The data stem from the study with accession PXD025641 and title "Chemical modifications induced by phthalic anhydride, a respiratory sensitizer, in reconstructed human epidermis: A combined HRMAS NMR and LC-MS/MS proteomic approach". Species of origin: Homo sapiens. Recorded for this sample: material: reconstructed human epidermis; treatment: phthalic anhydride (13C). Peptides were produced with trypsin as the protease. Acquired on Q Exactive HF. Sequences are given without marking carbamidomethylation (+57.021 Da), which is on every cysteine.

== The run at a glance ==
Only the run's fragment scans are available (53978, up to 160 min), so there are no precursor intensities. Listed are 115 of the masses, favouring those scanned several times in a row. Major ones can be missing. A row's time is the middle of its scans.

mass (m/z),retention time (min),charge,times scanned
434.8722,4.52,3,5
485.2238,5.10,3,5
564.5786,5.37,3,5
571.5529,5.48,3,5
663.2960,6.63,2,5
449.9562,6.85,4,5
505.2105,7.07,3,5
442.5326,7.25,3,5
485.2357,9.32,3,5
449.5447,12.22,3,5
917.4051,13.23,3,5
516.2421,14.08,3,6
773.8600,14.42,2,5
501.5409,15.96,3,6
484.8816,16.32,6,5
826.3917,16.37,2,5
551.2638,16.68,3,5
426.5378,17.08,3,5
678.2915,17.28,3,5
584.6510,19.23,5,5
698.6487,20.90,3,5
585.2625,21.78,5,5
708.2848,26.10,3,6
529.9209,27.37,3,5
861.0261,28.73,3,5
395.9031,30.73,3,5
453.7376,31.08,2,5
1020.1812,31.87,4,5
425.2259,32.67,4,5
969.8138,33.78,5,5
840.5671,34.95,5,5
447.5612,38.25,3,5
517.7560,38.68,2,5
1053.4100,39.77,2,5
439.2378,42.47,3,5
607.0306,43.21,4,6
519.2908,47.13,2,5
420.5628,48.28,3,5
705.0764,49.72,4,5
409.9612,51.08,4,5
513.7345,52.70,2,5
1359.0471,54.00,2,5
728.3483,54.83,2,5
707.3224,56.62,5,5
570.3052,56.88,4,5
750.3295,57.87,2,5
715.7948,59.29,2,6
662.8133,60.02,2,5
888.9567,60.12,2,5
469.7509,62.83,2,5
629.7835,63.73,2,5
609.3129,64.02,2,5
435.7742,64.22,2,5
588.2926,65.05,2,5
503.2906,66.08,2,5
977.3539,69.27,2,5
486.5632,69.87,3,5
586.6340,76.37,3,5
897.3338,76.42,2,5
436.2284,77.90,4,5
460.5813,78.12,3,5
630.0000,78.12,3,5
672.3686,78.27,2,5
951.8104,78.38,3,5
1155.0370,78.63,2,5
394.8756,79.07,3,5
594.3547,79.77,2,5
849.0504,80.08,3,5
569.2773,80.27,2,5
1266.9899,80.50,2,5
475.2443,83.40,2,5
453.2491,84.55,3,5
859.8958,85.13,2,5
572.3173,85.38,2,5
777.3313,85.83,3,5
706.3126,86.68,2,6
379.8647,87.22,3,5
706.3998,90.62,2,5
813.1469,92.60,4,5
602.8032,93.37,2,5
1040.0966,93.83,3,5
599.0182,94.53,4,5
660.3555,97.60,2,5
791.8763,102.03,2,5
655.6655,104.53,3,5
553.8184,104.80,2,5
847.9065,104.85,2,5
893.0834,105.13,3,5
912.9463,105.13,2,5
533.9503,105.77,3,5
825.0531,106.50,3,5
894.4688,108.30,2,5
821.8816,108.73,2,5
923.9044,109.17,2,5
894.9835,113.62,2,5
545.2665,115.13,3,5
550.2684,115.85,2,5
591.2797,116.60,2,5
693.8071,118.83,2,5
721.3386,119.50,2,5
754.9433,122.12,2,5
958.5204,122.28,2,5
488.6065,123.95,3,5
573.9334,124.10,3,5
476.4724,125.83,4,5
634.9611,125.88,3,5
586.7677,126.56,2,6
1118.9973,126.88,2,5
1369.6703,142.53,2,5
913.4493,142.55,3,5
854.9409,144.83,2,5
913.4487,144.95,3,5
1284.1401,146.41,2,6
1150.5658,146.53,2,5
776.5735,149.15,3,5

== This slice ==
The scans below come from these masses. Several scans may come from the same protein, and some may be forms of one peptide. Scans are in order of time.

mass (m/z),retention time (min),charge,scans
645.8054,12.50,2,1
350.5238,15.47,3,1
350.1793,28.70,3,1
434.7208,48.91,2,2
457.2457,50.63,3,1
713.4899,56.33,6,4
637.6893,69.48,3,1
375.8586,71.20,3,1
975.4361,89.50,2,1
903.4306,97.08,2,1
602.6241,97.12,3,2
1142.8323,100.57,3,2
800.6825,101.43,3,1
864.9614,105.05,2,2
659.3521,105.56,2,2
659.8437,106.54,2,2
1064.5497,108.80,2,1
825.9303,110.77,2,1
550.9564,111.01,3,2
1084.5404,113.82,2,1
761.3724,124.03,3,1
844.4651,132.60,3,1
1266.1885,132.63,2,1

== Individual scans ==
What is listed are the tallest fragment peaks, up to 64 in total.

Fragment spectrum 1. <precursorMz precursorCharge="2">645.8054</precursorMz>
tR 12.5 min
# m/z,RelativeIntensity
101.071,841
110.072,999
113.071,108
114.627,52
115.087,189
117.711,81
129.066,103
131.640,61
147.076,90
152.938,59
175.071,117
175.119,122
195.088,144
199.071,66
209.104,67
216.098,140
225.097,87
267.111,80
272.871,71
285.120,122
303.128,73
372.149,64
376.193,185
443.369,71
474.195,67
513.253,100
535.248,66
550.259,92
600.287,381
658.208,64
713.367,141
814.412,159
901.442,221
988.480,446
Peak assignments:
mz,ion
175.12,y1
376.19,y3
513.25,y4
600.29,y5
713.37,y6
814.41,y7
901.44,y8
988.48,y9
175.07,b2
303.13,b3
550.26,y10-NH3 2+
285.12,b3-H2O
372.15,b4-H2O
147.08,a2
216.10,internal SQ
225.10,internal SH
101.07,Imm-Q
110.07,Imm-H
Peptide call: SSQSSTLSHSNR (confidence 99%)
Source protein: Plakophilin-1 (PKP1, Q13835)

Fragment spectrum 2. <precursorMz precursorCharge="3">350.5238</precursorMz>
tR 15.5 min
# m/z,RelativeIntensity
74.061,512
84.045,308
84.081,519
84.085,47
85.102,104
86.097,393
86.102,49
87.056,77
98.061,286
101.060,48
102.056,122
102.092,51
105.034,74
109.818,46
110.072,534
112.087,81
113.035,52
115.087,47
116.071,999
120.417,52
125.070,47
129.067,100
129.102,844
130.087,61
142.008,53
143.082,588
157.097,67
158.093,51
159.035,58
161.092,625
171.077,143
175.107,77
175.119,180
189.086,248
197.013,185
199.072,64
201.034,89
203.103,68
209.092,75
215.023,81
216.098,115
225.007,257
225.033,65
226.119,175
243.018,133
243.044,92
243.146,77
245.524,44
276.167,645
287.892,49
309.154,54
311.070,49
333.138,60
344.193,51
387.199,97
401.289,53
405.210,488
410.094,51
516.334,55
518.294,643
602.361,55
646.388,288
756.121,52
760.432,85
Peak assignments:
mz,ion
175.12,y1
276.17,y2
405.21,y3
518.29,y4
646.39,y5
760.43,y6
189.09,b2
158.09,y1-NH3
387.20,y3-H2O
171.08,b2-H2O
161.09,a2
344.19,internal TNK
74.06,Imm-T
84.05,Imm-E-H2O
84.08,Imm-K-NH3
86.10,Imm-L/I
87.06,Imm-N
102.06,Imm-E
112.09,Imm-R-NH3
Peptide call: STTNKLETR (confidence 99%)
Source protein: Plakophilin-1 (PKP1, Q13835)

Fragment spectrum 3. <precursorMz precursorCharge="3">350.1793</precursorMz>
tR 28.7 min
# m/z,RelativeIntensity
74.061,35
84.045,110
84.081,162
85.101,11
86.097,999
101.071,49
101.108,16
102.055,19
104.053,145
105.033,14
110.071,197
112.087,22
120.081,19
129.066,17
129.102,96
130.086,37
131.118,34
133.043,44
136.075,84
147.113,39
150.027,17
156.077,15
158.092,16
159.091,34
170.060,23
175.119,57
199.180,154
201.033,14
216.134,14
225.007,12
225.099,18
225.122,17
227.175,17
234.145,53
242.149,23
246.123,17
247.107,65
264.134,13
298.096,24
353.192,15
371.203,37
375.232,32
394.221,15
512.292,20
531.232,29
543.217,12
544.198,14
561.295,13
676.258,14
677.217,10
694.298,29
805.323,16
Peak assignments:
mz,ion
147.11,y1
74.06,y1 2+
234.15,y2
371.20,y3
531.23,y4
694.30,y5
227.18,b2
129.10,y1-H2O
130.09,y1-NH3
216.13,y2-H2O
353.19,y3-H2O
805.32,y6-NH3
199.18,a2
225.10,internal HS
242.15,internal IQ
298.10,internal CH
84.05,Imm-Q-NH3
84.08,Imm-K-NH3
86.10,Imm-L/I
101.07,Imm-Q
101.11,Imm-K
110.07,Imm-H
133.04,Imm-C(cam)
136.08,Imm-Y
Peptide call: LIQYCHSK (confidence 99%)
Source protein: Aldo-keto reductase family 1 member B10 (AKR1B10, O60218) (or a close relative)

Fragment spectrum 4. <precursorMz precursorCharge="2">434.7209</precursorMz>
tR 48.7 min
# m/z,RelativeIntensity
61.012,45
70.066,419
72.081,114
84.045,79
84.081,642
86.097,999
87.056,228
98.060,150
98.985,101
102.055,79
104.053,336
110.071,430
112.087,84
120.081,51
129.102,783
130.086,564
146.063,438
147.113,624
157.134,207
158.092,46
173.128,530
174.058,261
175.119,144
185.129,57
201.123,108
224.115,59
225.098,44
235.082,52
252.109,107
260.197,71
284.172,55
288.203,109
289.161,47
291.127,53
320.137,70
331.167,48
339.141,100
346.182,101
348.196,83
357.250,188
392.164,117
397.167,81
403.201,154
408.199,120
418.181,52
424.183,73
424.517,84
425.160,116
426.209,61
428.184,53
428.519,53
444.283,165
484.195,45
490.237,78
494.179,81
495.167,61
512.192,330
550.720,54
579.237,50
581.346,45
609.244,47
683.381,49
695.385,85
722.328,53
Peak assignments:
mz,ion
147.11,y1
260.20,y2
357.25,y3
444.28,y4
581.35,y5
695.39,y6
348.20,y6 2+
174.06,b1
425.16,b3
512.19,b4
609.24,b5
722.33,b6
129.10,y1-H2O
130.09,y1-NH3
494.18,b4-H2O
495.17,b4-NH3
146.06,a1
397.17,a3
484.20,a4
426.21,precursor-NH3 2+
224.12,internal NH-CO
225.10,internal HS
252.11,internal NH
339.14,internal NHS
70.07,Imm-P
84.08,Imm-K-NH3
86.10,Imm-L/I
87.06,Imm-N
104.05,Imm-M
110.07,Imm-H
Peptide call: [Acetyl]-MNHSPLK (confidence 99%)
Source protein: Plakophilin-1 (PKP1, Q13835)

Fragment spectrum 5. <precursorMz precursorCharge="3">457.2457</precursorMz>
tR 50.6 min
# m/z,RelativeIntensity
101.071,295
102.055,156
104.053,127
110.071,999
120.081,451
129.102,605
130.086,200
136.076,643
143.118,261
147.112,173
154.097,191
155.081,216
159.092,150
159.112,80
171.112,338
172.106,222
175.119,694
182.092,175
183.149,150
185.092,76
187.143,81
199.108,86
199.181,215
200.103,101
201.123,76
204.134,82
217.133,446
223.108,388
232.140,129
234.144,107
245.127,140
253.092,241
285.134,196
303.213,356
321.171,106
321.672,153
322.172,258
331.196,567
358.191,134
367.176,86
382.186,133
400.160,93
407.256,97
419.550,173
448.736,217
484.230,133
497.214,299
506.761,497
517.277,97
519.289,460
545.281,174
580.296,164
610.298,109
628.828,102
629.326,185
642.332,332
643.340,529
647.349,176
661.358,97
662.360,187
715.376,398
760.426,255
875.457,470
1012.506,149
Peak assignments:
mz,ion
175.12,y1
303.21,y2
519.29,y4
647.35,y5
760.43,y6
875.46,y7
1012.51,y8
506.76,y8 2+
580.30,y9 2+
628.83,y10 2+
419.55,y10 3+
610.30,b5
183.15,a2
382.19,internal PFH
400.16,internal FHD
497.21,internal PFHD
101.07,Imm-Q
102.06,Imm-E
110.07,Imm-H
120.08,Imm-F
Peptide call: IPFHDLQSEKR (confidence 99%)
Source protein: Retinol dehydrogenase 12 (RDH12, Q96NR8)

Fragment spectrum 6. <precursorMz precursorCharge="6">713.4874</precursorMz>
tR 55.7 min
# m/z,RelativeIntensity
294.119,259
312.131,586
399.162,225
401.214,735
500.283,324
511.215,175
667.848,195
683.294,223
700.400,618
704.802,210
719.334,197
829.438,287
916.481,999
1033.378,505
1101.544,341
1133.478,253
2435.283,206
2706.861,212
Peak assignments: nothing assigned
Peptide call: unidentified

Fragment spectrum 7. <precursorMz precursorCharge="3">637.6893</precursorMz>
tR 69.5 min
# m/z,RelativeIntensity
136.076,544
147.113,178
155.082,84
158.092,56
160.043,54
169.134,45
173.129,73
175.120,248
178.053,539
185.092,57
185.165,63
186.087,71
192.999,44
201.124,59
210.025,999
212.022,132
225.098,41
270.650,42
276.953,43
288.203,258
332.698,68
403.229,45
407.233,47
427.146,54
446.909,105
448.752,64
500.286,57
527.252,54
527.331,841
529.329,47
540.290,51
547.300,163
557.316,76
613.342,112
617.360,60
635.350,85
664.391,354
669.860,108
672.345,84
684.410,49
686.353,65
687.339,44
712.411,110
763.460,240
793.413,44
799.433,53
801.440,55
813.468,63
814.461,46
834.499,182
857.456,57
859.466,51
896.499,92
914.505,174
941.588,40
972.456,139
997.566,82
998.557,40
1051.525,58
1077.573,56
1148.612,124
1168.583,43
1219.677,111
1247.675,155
Peak assignments:
mz,ion
175.12,y1
527.33,y5
664.39,y6
332.70,y6 2+
763.46,y7
834.50,y8
997.57,y9
613.34,b6
712.41,b7
813.47,b8
407.23,b8 2+
914.51,b9
1077.57,b10
1148.61,b11
1247.68,b12
158.09,y1-NH3
669.86,y13-NH3 2+
896.50,b9-H2O
448.75,b9-H2O 2+
1219.68,a12
155.08,internal PG
173.13,internal VT-CO
186.09,internal QG
201.12,internal VT
136.08,Imm-Y
Peptide call: RLQGTGVTTYAVHPGVVR (confidence 99%)
Source protein: Retinol dehydrogenase 12 (RDH12, Q96NR8)

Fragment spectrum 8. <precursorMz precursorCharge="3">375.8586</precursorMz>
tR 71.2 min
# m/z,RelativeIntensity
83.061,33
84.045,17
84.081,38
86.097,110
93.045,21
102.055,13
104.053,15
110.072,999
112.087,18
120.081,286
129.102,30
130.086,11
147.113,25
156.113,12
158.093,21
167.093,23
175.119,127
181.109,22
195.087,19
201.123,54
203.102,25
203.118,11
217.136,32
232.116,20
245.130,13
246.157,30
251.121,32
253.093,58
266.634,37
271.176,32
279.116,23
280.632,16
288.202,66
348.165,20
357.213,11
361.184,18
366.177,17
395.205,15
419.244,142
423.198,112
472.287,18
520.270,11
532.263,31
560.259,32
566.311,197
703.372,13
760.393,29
Peak assignments:
mz,ion
175.12,y1
288.20,y2
419.24,y3
566.31,y4
703.37,y5
760.39,y6
253.09,b2
366.18,b3
423.20,b4
560.26,b5
280.63,b5 2+
158.09,y1-NH3
271.18,y2-NH3
348.17,b3-H2O
395.21,a4
532.26,a5
167.09,internal GH-CO
195.09,internal GH
217.14,internal ML-CO
245.13,internal ML
251.12,internal FM-CO
279.12,internal FM
86.10,Imm-L/I
104.05,Imm-M
110.07,Imm-H
112.09,Imm-R-NH3
120.08,Imm-F
Peptide call: HDLGHFMLR (confidence 99%)
Source protein: Flavin reductase (NADPH) (BLVRB, P30043)

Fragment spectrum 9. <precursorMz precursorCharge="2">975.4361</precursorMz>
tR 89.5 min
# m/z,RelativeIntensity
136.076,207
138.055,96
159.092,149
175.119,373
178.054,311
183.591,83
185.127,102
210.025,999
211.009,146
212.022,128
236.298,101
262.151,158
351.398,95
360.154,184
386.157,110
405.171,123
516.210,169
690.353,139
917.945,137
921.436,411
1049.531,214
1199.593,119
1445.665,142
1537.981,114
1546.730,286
Peak assignments: nothing assigned
Peptide call: unidentified

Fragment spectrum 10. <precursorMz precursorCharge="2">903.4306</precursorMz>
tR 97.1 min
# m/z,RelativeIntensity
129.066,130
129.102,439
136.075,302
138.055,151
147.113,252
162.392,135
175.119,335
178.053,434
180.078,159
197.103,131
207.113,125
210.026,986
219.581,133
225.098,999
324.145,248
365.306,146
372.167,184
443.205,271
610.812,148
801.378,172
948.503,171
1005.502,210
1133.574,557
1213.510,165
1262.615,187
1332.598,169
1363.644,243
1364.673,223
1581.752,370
Peak assignments:
mz,ion
175.12,y1
948.50,y9
1005.50,y10
1133.57,y12
1262.62,y13
1363.64,y14
1581.75,y16
225.10,b2
372.17,b3
443.21,b4
197.10,a2
129.07,internal GA
Peptide call: HSFATEGAGAVENFAAAR (confidence 90%)
Source protein: Protein FAM83H (FAM83H, Q6ZRV2)

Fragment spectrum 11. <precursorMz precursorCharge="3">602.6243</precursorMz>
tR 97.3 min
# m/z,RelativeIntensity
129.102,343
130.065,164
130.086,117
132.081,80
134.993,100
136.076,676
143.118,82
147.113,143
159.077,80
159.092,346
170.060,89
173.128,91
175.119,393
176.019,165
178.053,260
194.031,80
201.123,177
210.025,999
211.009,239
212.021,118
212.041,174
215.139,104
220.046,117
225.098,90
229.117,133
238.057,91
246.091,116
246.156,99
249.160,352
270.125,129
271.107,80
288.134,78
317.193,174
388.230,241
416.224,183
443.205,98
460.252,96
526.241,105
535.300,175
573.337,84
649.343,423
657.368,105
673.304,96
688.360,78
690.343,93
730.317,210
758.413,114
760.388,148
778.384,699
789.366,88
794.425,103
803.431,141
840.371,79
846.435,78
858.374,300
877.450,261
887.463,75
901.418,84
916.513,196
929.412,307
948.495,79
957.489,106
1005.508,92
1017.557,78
Same neutral mass as scan 10, at another charge and at about the same time. Shared peaks include scan 10's b2, b4, y1, y9 and y10.
Peak assignments:
mz,ion
175.12,y1
246.16,y2
317.19,y3
388.23,y4
535.30,y5
649.34,y6
778.38,y7
877.45,y8
948.50,y9
1005.51,y10
225.10,b2
443.21,b4
730.32,b7
858.37,b9
929.41,b10
526.24,b5-H2O
840.37,b9-H2O
901.42,a10
Peptide call: HSFATEGAGAVENFAAAR (confidence 99%)
Source protein: Protein FAM83H (FAM83H, Q6ZRV2)
Probably mixed in: YLDEDTIYHLQPSGR [z=3] - y4 416.22, y6 657.37, y7 794.43, y8 957.49

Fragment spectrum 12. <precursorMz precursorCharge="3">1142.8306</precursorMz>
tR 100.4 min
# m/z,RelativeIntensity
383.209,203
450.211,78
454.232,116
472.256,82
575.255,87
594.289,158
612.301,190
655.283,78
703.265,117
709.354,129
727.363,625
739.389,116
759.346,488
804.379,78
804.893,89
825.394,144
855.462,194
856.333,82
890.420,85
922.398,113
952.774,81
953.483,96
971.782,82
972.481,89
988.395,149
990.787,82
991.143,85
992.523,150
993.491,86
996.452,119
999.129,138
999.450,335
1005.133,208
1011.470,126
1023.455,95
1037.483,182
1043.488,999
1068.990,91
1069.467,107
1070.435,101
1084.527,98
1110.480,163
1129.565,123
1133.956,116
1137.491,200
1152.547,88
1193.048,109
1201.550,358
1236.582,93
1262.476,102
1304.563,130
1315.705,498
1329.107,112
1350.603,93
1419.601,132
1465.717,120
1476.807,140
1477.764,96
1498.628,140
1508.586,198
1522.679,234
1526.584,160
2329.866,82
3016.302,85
Peak assignments:
mz,ion
575.26,y4
759.35,y6
922.40,y7
1023.46,y8
1110.48,y9
1304.56,y11
1419.60,y12
1350.60,y22-H2O 2+
Peptide call: HDLGHFM[Oxidation]LRCLTTDEYDGHSTYPSHQYQ isolated at M+2 (confidence 70%) / HDLGH[Oxidation]FMLRCLTTDEYDGHSTYPSHQYQ isolated at M+2 (confidence 10%) / H[Oxidation]DLGHFMLRCLTTDEYDGHSTYPSHQYQ isolated at M+2 (confidence 10%)
Localization is not certain.
Source protein: Flavin reductase (NADPH) (BLVRB, P30043)

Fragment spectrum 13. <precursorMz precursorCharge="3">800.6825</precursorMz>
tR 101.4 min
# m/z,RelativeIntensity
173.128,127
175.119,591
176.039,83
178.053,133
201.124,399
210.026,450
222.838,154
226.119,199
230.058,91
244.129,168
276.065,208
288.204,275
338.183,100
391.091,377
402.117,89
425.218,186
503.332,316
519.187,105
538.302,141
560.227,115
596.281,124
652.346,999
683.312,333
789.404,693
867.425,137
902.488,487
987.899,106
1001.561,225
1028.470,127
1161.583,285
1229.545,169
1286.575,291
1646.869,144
Peak assignments:
mz,ion
175.12,y1
338.18,y2
425.22,y3
538.30,y4
652.35,y5
789.40,y6
902.49,y7
1001.56,y8
1161.58,y9
276.07,b2
391.09,b3
519.19,b4
173.13,internal LS-CO
201.12,internal LS
244.13,internal DK
Peptide call: CDDKSVENCMCVLHNLSYR (confidence 99%)
Source protein: Plakophilin-1 (PKP1, Q13835)

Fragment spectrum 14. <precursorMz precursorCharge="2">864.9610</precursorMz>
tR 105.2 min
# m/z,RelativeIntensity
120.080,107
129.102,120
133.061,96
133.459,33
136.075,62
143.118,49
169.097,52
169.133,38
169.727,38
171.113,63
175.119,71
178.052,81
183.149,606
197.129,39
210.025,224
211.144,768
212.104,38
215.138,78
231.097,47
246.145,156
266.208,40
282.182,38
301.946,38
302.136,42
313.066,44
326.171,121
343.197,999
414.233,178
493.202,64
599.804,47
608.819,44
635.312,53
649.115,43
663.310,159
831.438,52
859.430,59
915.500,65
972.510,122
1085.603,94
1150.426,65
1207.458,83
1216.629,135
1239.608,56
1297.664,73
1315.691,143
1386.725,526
Peak assignments: nothing assigned
Peptide call: unidentified

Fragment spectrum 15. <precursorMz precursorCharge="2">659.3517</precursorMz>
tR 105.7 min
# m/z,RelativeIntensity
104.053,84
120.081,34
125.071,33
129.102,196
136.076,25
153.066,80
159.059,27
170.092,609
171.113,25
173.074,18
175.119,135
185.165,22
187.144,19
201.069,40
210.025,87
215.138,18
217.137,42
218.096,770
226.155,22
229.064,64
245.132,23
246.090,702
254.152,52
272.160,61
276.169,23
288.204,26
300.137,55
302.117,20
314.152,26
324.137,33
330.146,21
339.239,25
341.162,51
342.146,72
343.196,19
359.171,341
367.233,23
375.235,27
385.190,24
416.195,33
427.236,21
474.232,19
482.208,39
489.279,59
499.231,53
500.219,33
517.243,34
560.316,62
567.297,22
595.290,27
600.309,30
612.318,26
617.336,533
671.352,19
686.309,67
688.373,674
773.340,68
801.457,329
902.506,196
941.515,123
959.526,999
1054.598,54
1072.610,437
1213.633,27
Peak assignments:
mz,ion
175.12,y1
288.20,y2
375.24,y3
489.28,y4
560.32,y5
617.34,y6
688.37,y7
801.46,y8
902.51,y9
959.53,y10
1072.61,y11
246.09,b2
359.17,b3
416.20,b4
517.24,b5
600.31,y6-NH3
671.35,y7-NH3
941.52,y10-H2O
1054.60,y11-H2O
229.06,b2-NH3
341.16,b3-H2O
342.15,b3-NH3
499.23,b5-H2O
500.22,b5-NH3
612.32,b6-H2O
218.10,a2
171.11,internal LG
187.14,internal TL-CO
215.14,internal TL
217.14,internal ML-CO
245.13,internal ML
254.15,internal LGT-H2O
272.16,internal LGT
343.20,internal GTLA
104.05,Imm-M
Peptide call: NMLGTLAGANSLR (confidence 99%)
Source protein: Plakophilin-1 (PKP1, Q13835)

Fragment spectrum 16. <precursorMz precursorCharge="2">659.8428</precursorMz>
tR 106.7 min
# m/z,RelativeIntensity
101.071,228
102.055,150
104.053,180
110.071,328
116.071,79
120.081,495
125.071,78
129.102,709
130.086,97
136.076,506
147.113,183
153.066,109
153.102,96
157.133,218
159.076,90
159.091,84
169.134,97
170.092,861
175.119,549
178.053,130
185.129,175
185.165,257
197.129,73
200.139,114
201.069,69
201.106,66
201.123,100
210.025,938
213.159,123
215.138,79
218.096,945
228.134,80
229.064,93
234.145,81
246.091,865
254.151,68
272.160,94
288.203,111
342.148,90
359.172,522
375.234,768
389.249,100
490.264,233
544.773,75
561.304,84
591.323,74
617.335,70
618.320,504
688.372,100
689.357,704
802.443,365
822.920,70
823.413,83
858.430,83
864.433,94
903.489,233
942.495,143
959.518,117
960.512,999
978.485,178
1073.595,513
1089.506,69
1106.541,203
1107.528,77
Against scan 15, this peptide measures about 0.98 Da heavier. The peaks in common include that scan's b2, b3, y1, y2 and y3. Shifted by that mass: scan 15's y4 to 490.26, y5 to 561.30, y6 to 618.32, y7 to 689.36, y8 to 802.44.
Peak assignments:
mz,ion
175.12,y1
288.20,y2
375.23,y3
490.26,y4
561.30,y5
618.32,y6
689.36,y7
802.44,y8
903.49,y9
960.51,y10
1073.60,y11
246.09,b2
359.17,b3
942.50,y10-H2O
229.06,b2-NH3
342.15,b3-NH3
218.10,a2
157.13,internal LA-CO
159.08,internal GT
185.13,internal LA
197.13,internal TL-H2O
201.12,internal SL
215.14,internal TL
254.15,internal LGT-H2O
272.16,internal LGT
104.05,Imm-M
Peptide call: NMLGTLAGAN[Deamidated]SLR (confidence 99%)
Source protein: Plakophilin-1 (PKP1, Q13835)

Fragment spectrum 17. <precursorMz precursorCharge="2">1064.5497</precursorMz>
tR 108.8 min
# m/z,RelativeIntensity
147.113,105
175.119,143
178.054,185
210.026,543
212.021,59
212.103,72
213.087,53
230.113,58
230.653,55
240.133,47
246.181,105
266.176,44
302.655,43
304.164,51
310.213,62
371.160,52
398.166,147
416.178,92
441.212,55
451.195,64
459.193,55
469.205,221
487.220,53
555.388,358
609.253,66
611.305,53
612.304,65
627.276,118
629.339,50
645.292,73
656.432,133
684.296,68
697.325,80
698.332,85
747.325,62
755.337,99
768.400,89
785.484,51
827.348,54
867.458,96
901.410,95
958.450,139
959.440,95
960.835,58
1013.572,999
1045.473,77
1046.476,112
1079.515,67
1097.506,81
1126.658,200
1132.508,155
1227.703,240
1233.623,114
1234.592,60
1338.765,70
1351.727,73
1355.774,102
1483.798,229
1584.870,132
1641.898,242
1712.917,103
Peak assignments:
mz,ion
147.11,y1
246.18,y2
555.39,y5
656.43,y6
785.48,y7
1013.57,y9
1126.66,y10
1227.70,y11
1355.77,y12
1483.80,y14
1584.87,y15
1641.90,y16
1712.92,y17
416.18,b5
487.22,b6
645.29,b8
901.41,b11
398.17,b5-H2O
469.21,b6-H2O
627.28,b8-H2O
684.30,b9-H2O
755.34,b10-H2O
1097.51,b13-H2O
212.10,internal QT-H2O
230.11,internal QT
310.21,internal PLV
459.19,internal PMET
Peptide call: GTEGAAGTGAQTLPMETPLVVK (confidence 99%)
Source protein: Serpin A12 (SERPINA12, Q8IW75)

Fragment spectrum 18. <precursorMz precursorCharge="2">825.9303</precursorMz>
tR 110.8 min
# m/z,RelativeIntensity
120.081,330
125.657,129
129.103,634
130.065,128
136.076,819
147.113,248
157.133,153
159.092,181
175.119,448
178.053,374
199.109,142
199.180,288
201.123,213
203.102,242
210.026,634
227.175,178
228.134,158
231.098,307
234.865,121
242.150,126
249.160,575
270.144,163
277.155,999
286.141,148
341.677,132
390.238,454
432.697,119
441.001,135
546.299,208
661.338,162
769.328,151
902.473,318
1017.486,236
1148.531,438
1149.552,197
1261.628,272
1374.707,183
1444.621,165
Peak assignments:
mz,ion
147.11,y1
546.30,y4
661.34,y5
902.47,y7
1017.49,y8
1148.53,y9
1261.63,y10
1374.71,y11
277.16,b2
390.24,b3
129.10,y1-H2O
249.16,a2
199.18,internal LL-CO
227.18,internal LL
242.15,internal LQ
136.08,Imm-Y
Peptide call: YLLLMDLQDRNEK (confidence 99%)
Source protein: NADP-dependent malic enzyme (ME1, P48163)

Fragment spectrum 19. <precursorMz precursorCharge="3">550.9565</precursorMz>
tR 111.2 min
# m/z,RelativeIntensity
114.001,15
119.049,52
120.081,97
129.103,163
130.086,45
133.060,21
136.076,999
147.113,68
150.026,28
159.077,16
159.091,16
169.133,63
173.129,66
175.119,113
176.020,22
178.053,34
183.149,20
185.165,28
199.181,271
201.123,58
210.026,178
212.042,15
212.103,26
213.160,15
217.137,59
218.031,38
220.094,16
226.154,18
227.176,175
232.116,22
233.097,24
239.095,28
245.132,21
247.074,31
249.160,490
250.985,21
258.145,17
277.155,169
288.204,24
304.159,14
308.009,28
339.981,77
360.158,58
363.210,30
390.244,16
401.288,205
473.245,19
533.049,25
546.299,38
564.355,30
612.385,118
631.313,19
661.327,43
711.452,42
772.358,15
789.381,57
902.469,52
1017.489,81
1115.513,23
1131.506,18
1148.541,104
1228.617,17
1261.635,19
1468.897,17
The same neutral mass as scan 18, at another charge and at about the same time. Recurring here: scan 18's b3, y1, y4, y5, y7, y8, y9 and y10.
Peak assignments:
mz,ion
147.11,y1
546.30,y4
661.33,y5
789.38,y6
902.47,y7
1017.49,y8
1148.54,y9
1261.64,y10
631.31,y10 2+
277.16,b2
390.24,b3
129.10,y1-H2O
130.09,y1-NH3
258.15,y2-H2O
772.36,y6-NH3
1131.51,y9-NH3
249.16,a2
199.18,internal LL-CO
217.14,internal LM-CO
227.18,internal LL
245.13,internal LM
247.07,internal MD
360.16,internal LMD
473.25,internal LLMD
136.08,Imm-Y
Peptide call: YLLLMDLQDRNEK (confidence 99%)
Source protein: NADP-dependent malic enzyme (ME1, P48163)

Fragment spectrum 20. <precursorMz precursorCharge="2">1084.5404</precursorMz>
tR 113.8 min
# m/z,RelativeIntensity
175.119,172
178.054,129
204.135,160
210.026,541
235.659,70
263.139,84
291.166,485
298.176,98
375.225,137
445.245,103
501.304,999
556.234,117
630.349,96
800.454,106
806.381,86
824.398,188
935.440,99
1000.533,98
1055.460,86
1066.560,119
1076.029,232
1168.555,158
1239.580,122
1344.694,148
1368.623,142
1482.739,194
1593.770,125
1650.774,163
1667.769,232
Peak assignments:
mz,ion
204.14,y2
291.17,y3
501.30,y5
630.35,y6
800.45,y8
1000.53,y10
1344.69,y13
824.40,b8
1055.46,b10
1168.56,b11
1239.58,b12
1368.62,b13
1667.77,b16
556.23,b6-H2O
806.38,b8-H2O
1076.03,precursor-NH3 2+
298.18,internal PLS
Peptide call: EGAQTSLHCALAEGLEPLSGK (confidence 90%)
Source protein: Retinol dehydrogenase 12 (RDH12, Q96NR8)

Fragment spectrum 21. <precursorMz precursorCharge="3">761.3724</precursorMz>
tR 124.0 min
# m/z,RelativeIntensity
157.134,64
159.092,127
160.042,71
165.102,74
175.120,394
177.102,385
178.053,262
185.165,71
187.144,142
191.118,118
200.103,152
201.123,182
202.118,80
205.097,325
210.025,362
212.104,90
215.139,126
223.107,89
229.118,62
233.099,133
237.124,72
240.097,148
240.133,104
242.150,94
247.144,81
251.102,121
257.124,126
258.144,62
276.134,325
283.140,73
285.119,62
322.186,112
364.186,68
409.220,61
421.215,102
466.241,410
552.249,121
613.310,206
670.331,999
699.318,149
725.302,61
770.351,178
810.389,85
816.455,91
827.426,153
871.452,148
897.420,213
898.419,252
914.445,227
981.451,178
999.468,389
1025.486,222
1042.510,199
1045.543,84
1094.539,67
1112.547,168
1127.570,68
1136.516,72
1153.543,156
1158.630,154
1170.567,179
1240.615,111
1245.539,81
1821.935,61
Peak assignments:
mz,ion
175.12,y1
322.19,y2
409.22,y3
466.24,y4
613.31,y5
670.33,y6
827.43,y7
914.45,y8
1042.51,y9
1170.57,y10
421.22,b3
552.25,b4
699.32,b5
770.35,b6
898.42,b7
999.47,b8
1112.55,b9
1240.62,b10
810.39,y7-NH3
897.42,y8-NH3
1025.49,y9-NH3
1153.54,y10-NH3
981.45,b8-H2O
1094.54,b9-H2O
177.10,internal GF-CO
187.14,internal TL-CO
200.10,internal AQ
205.10,internal GF
215.14,internal TL
242.15,internal LQ
257.12,internal QQ
Peptide call: KYEMFAQTLQQSR[Deamidated]GFGSFR (confidence 90%)
Source protein: Transitional endoplasmic reticulum ATPase (VCP, P55072)

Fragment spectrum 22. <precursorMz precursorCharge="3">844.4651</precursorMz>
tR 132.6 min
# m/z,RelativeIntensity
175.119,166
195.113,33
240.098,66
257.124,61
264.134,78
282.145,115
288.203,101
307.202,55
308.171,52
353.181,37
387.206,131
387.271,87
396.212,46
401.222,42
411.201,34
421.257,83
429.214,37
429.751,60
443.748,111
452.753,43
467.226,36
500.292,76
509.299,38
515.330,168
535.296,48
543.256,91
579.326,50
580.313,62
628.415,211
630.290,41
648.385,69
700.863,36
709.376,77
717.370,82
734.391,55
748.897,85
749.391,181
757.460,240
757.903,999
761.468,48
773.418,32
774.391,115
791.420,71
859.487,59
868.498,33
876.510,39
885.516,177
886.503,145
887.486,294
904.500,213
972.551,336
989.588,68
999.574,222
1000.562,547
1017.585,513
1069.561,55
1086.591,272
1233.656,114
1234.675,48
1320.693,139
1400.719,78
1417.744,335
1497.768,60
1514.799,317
Peak assignments:
mz,ion
175.12,y1
288.20,y2
387.27,y3
515.33,y4
628.42,y5
757.46,y6
885.52,y7
972.55,y8
1086.59,y9
1233.66,y10
1320.69,y11
1417.74,y12
709.38,y12 2+
1514.80,y13
757.90,y13 2+
257.12,b2
734.39,b6
791.42,b7
396.21,b7 2+
904.50,b8
452.75,b8 2+
1017.59,b9
509.30,b9 2+
868.50,y7-NH3
1069.56,y9-NH3
1400.72,y12-NH3
700.86,y12-NH3 2+
1497.77,y13-NH3
748.90,y13-H2O 2+
749.39,y13-NH3 2+
240.10,b2-NH3
353.18,b3-NH3
467.23,b4-NH3
579.33,b5-H2O
580.31,b5-NH3
717.37,b6-NH3
774.39,b7-NH3
387.21,b7-H2O 2+
443.75,b8-H2O 2+
999.57,b9-H2O
1000.56,b9-NH3
500.29,b9-H2O 2+
876.51,a8
989.59,a9
195.11,internal PP
264.13,internal PPS-H2O
282.15,internal PPS
308.17,internal IHG
421.26,internal IHGL
429.21,internal PPSF
543.26,internal PPSFN
630.29,internal PPSFNS
Peptide call: QQLNIHGLLPPSFNSQEIQVLR (confidence 99%)
Source protein: NADP-dependent malic enzyme (ME1, P48163)

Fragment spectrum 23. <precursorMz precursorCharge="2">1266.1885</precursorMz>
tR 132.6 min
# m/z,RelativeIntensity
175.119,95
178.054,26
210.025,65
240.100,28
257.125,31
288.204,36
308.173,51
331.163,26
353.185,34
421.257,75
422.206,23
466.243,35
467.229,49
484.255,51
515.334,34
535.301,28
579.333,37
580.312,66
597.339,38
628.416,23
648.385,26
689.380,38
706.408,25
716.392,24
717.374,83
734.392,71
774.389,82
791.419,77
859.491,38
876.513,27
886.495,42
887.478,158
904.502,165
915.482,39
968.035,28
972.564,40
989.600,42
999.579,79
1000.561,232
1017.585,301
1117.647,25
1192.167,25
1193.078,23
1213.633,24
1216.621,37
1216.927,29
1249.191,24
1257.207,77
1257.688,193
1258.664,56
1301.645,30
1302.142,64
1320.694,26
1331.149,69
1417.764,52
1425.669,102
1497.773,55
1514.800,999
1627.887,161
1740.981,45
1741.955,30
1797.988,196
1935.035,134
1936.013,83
Same neutral mass as scan 22, at another charge and at about the same time. Recurring here: scan 22's y1, y2, y4, y5, y8, y11, y12 and y13.
Peak assignments:
mz,ion
175.12,y1
288.20,y2
515.33,y4
628.42,y5
972.56,y8
1320.69,y11
1417.76,y12
1514.80,y13
1627.89,y14
1740.98,y15
1797.99,y16
1935.04,y17
968.04,y17 2+
257.13,b2
484.26,b4
597.34,b5
734.39,b6
791.42,b7
904.50,b8
1017.59,b9
1216.62,y10-NH3
1497.77,y13-NH3
240.10,b2-NH3
353.19,b3-NH3
466.24,b4-H2O
467.23,b4-NH3
579.33,b5-H2O
580.31,b5-NH3
716.39,b6-H2O
717.37,b6-NH3
774.39,b7-NH3
886.50,b8-H2O
887.48,b8-NH3
999.58,b9-H2O
1000.56,b9-NH3
876.51,a8
1257.69,precursor-NH3 2+
308.17,internal IHG
421.26,internal IHGL
Peptide call: QQLNIHGLLPPSFNSQEIQVLR (confidence 99%)
Source protein: NADP-dependent malic enzyme (ME1, P48163)

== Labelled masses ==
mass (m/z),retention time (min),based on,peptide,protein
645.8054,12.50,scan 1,SSQSSTLSHSNR,PKP1
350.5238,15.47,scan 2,STTNKLETR,PKP1
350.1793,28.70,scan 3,LIQYCHSK,AKR1B10 (or a close relative)
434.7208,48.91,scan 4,[Acetyl]-MNHSPLK,PKP1
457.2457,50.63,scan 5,IPFHDLQSEKR,RDH12
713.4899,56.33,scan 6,unknown,-
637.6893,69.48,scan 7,RLQGTGVTTYAVHPGVVR,RDH12
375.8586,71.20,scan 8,HDLGHFMLR,BLVRB
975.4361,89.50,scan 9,unknown,-
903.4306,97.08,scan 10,HSFATEGAGAVENFAAAR,FAM83H
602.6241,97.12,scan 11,HSFATEGAGAVENFAAAR,FAM83H
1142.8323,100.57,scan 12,HDLGHFM[Oxidation]LRCLTTDEYDGHSTYPSHQYQ isolated at M+2 (site uncertain),BLVRB
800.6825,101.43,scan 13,CDDKSVENCMCVLHNLSYR,PKP1
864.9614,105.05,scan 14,unknown,-
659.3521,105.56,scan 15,NMLGTLAGANSLR,PKP1
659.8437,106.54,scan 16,NMLGTLAGAN[Deamidated]SLR,PKP1
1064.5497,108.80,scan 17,GTEGAAGTGAQTLPMETPLVVK,SERPINA12
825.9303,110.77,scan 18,YLLLMDLQDRNEK,ME1
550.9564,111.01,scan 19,YLLLMDLQDRNEK,ME1
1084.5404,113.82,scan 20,EGAQTSLHCALAEGLEPLSGK,RDH12
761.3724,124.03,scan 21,KYEMFAQTLQQSR[Deamidated]GFGSFR,VCP
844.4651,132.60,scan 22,QQLNIHGLLPPSFNSQEIQVLR,ME1
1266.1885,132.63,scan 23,QQLNIHGLLPPSFNSQEIQVLR,ME1

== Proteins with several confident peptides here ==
- Scans 1, 2, 4, 13, 15 and 16: 5 peptides of Plakophilin-1 (PKP1, Q13835). These scans cover residues 1-7, 56-67, 318-326, 467-485 and 729-741 of its 747 residues.
- Scans 5, 7 and 20: 3 peptides of Retinol dehydrogenase 12 (RDH12, Q96NR8). These scans cover residues 183-193, 217-234 and 260-280 of its 316 residues.
- Scans 8 and 12: 2 peptides of Flavin reductase (NADPH) (BLVRB, P30043). These scans cover residues 179-206 of its 206 residues.
- Scans 18, 19, 22 and 23: 2 peptides of NADP-dependent malic enzyme (ME1, P48163). These scans cover residues 36-57 and 72-84 of its 572 residues.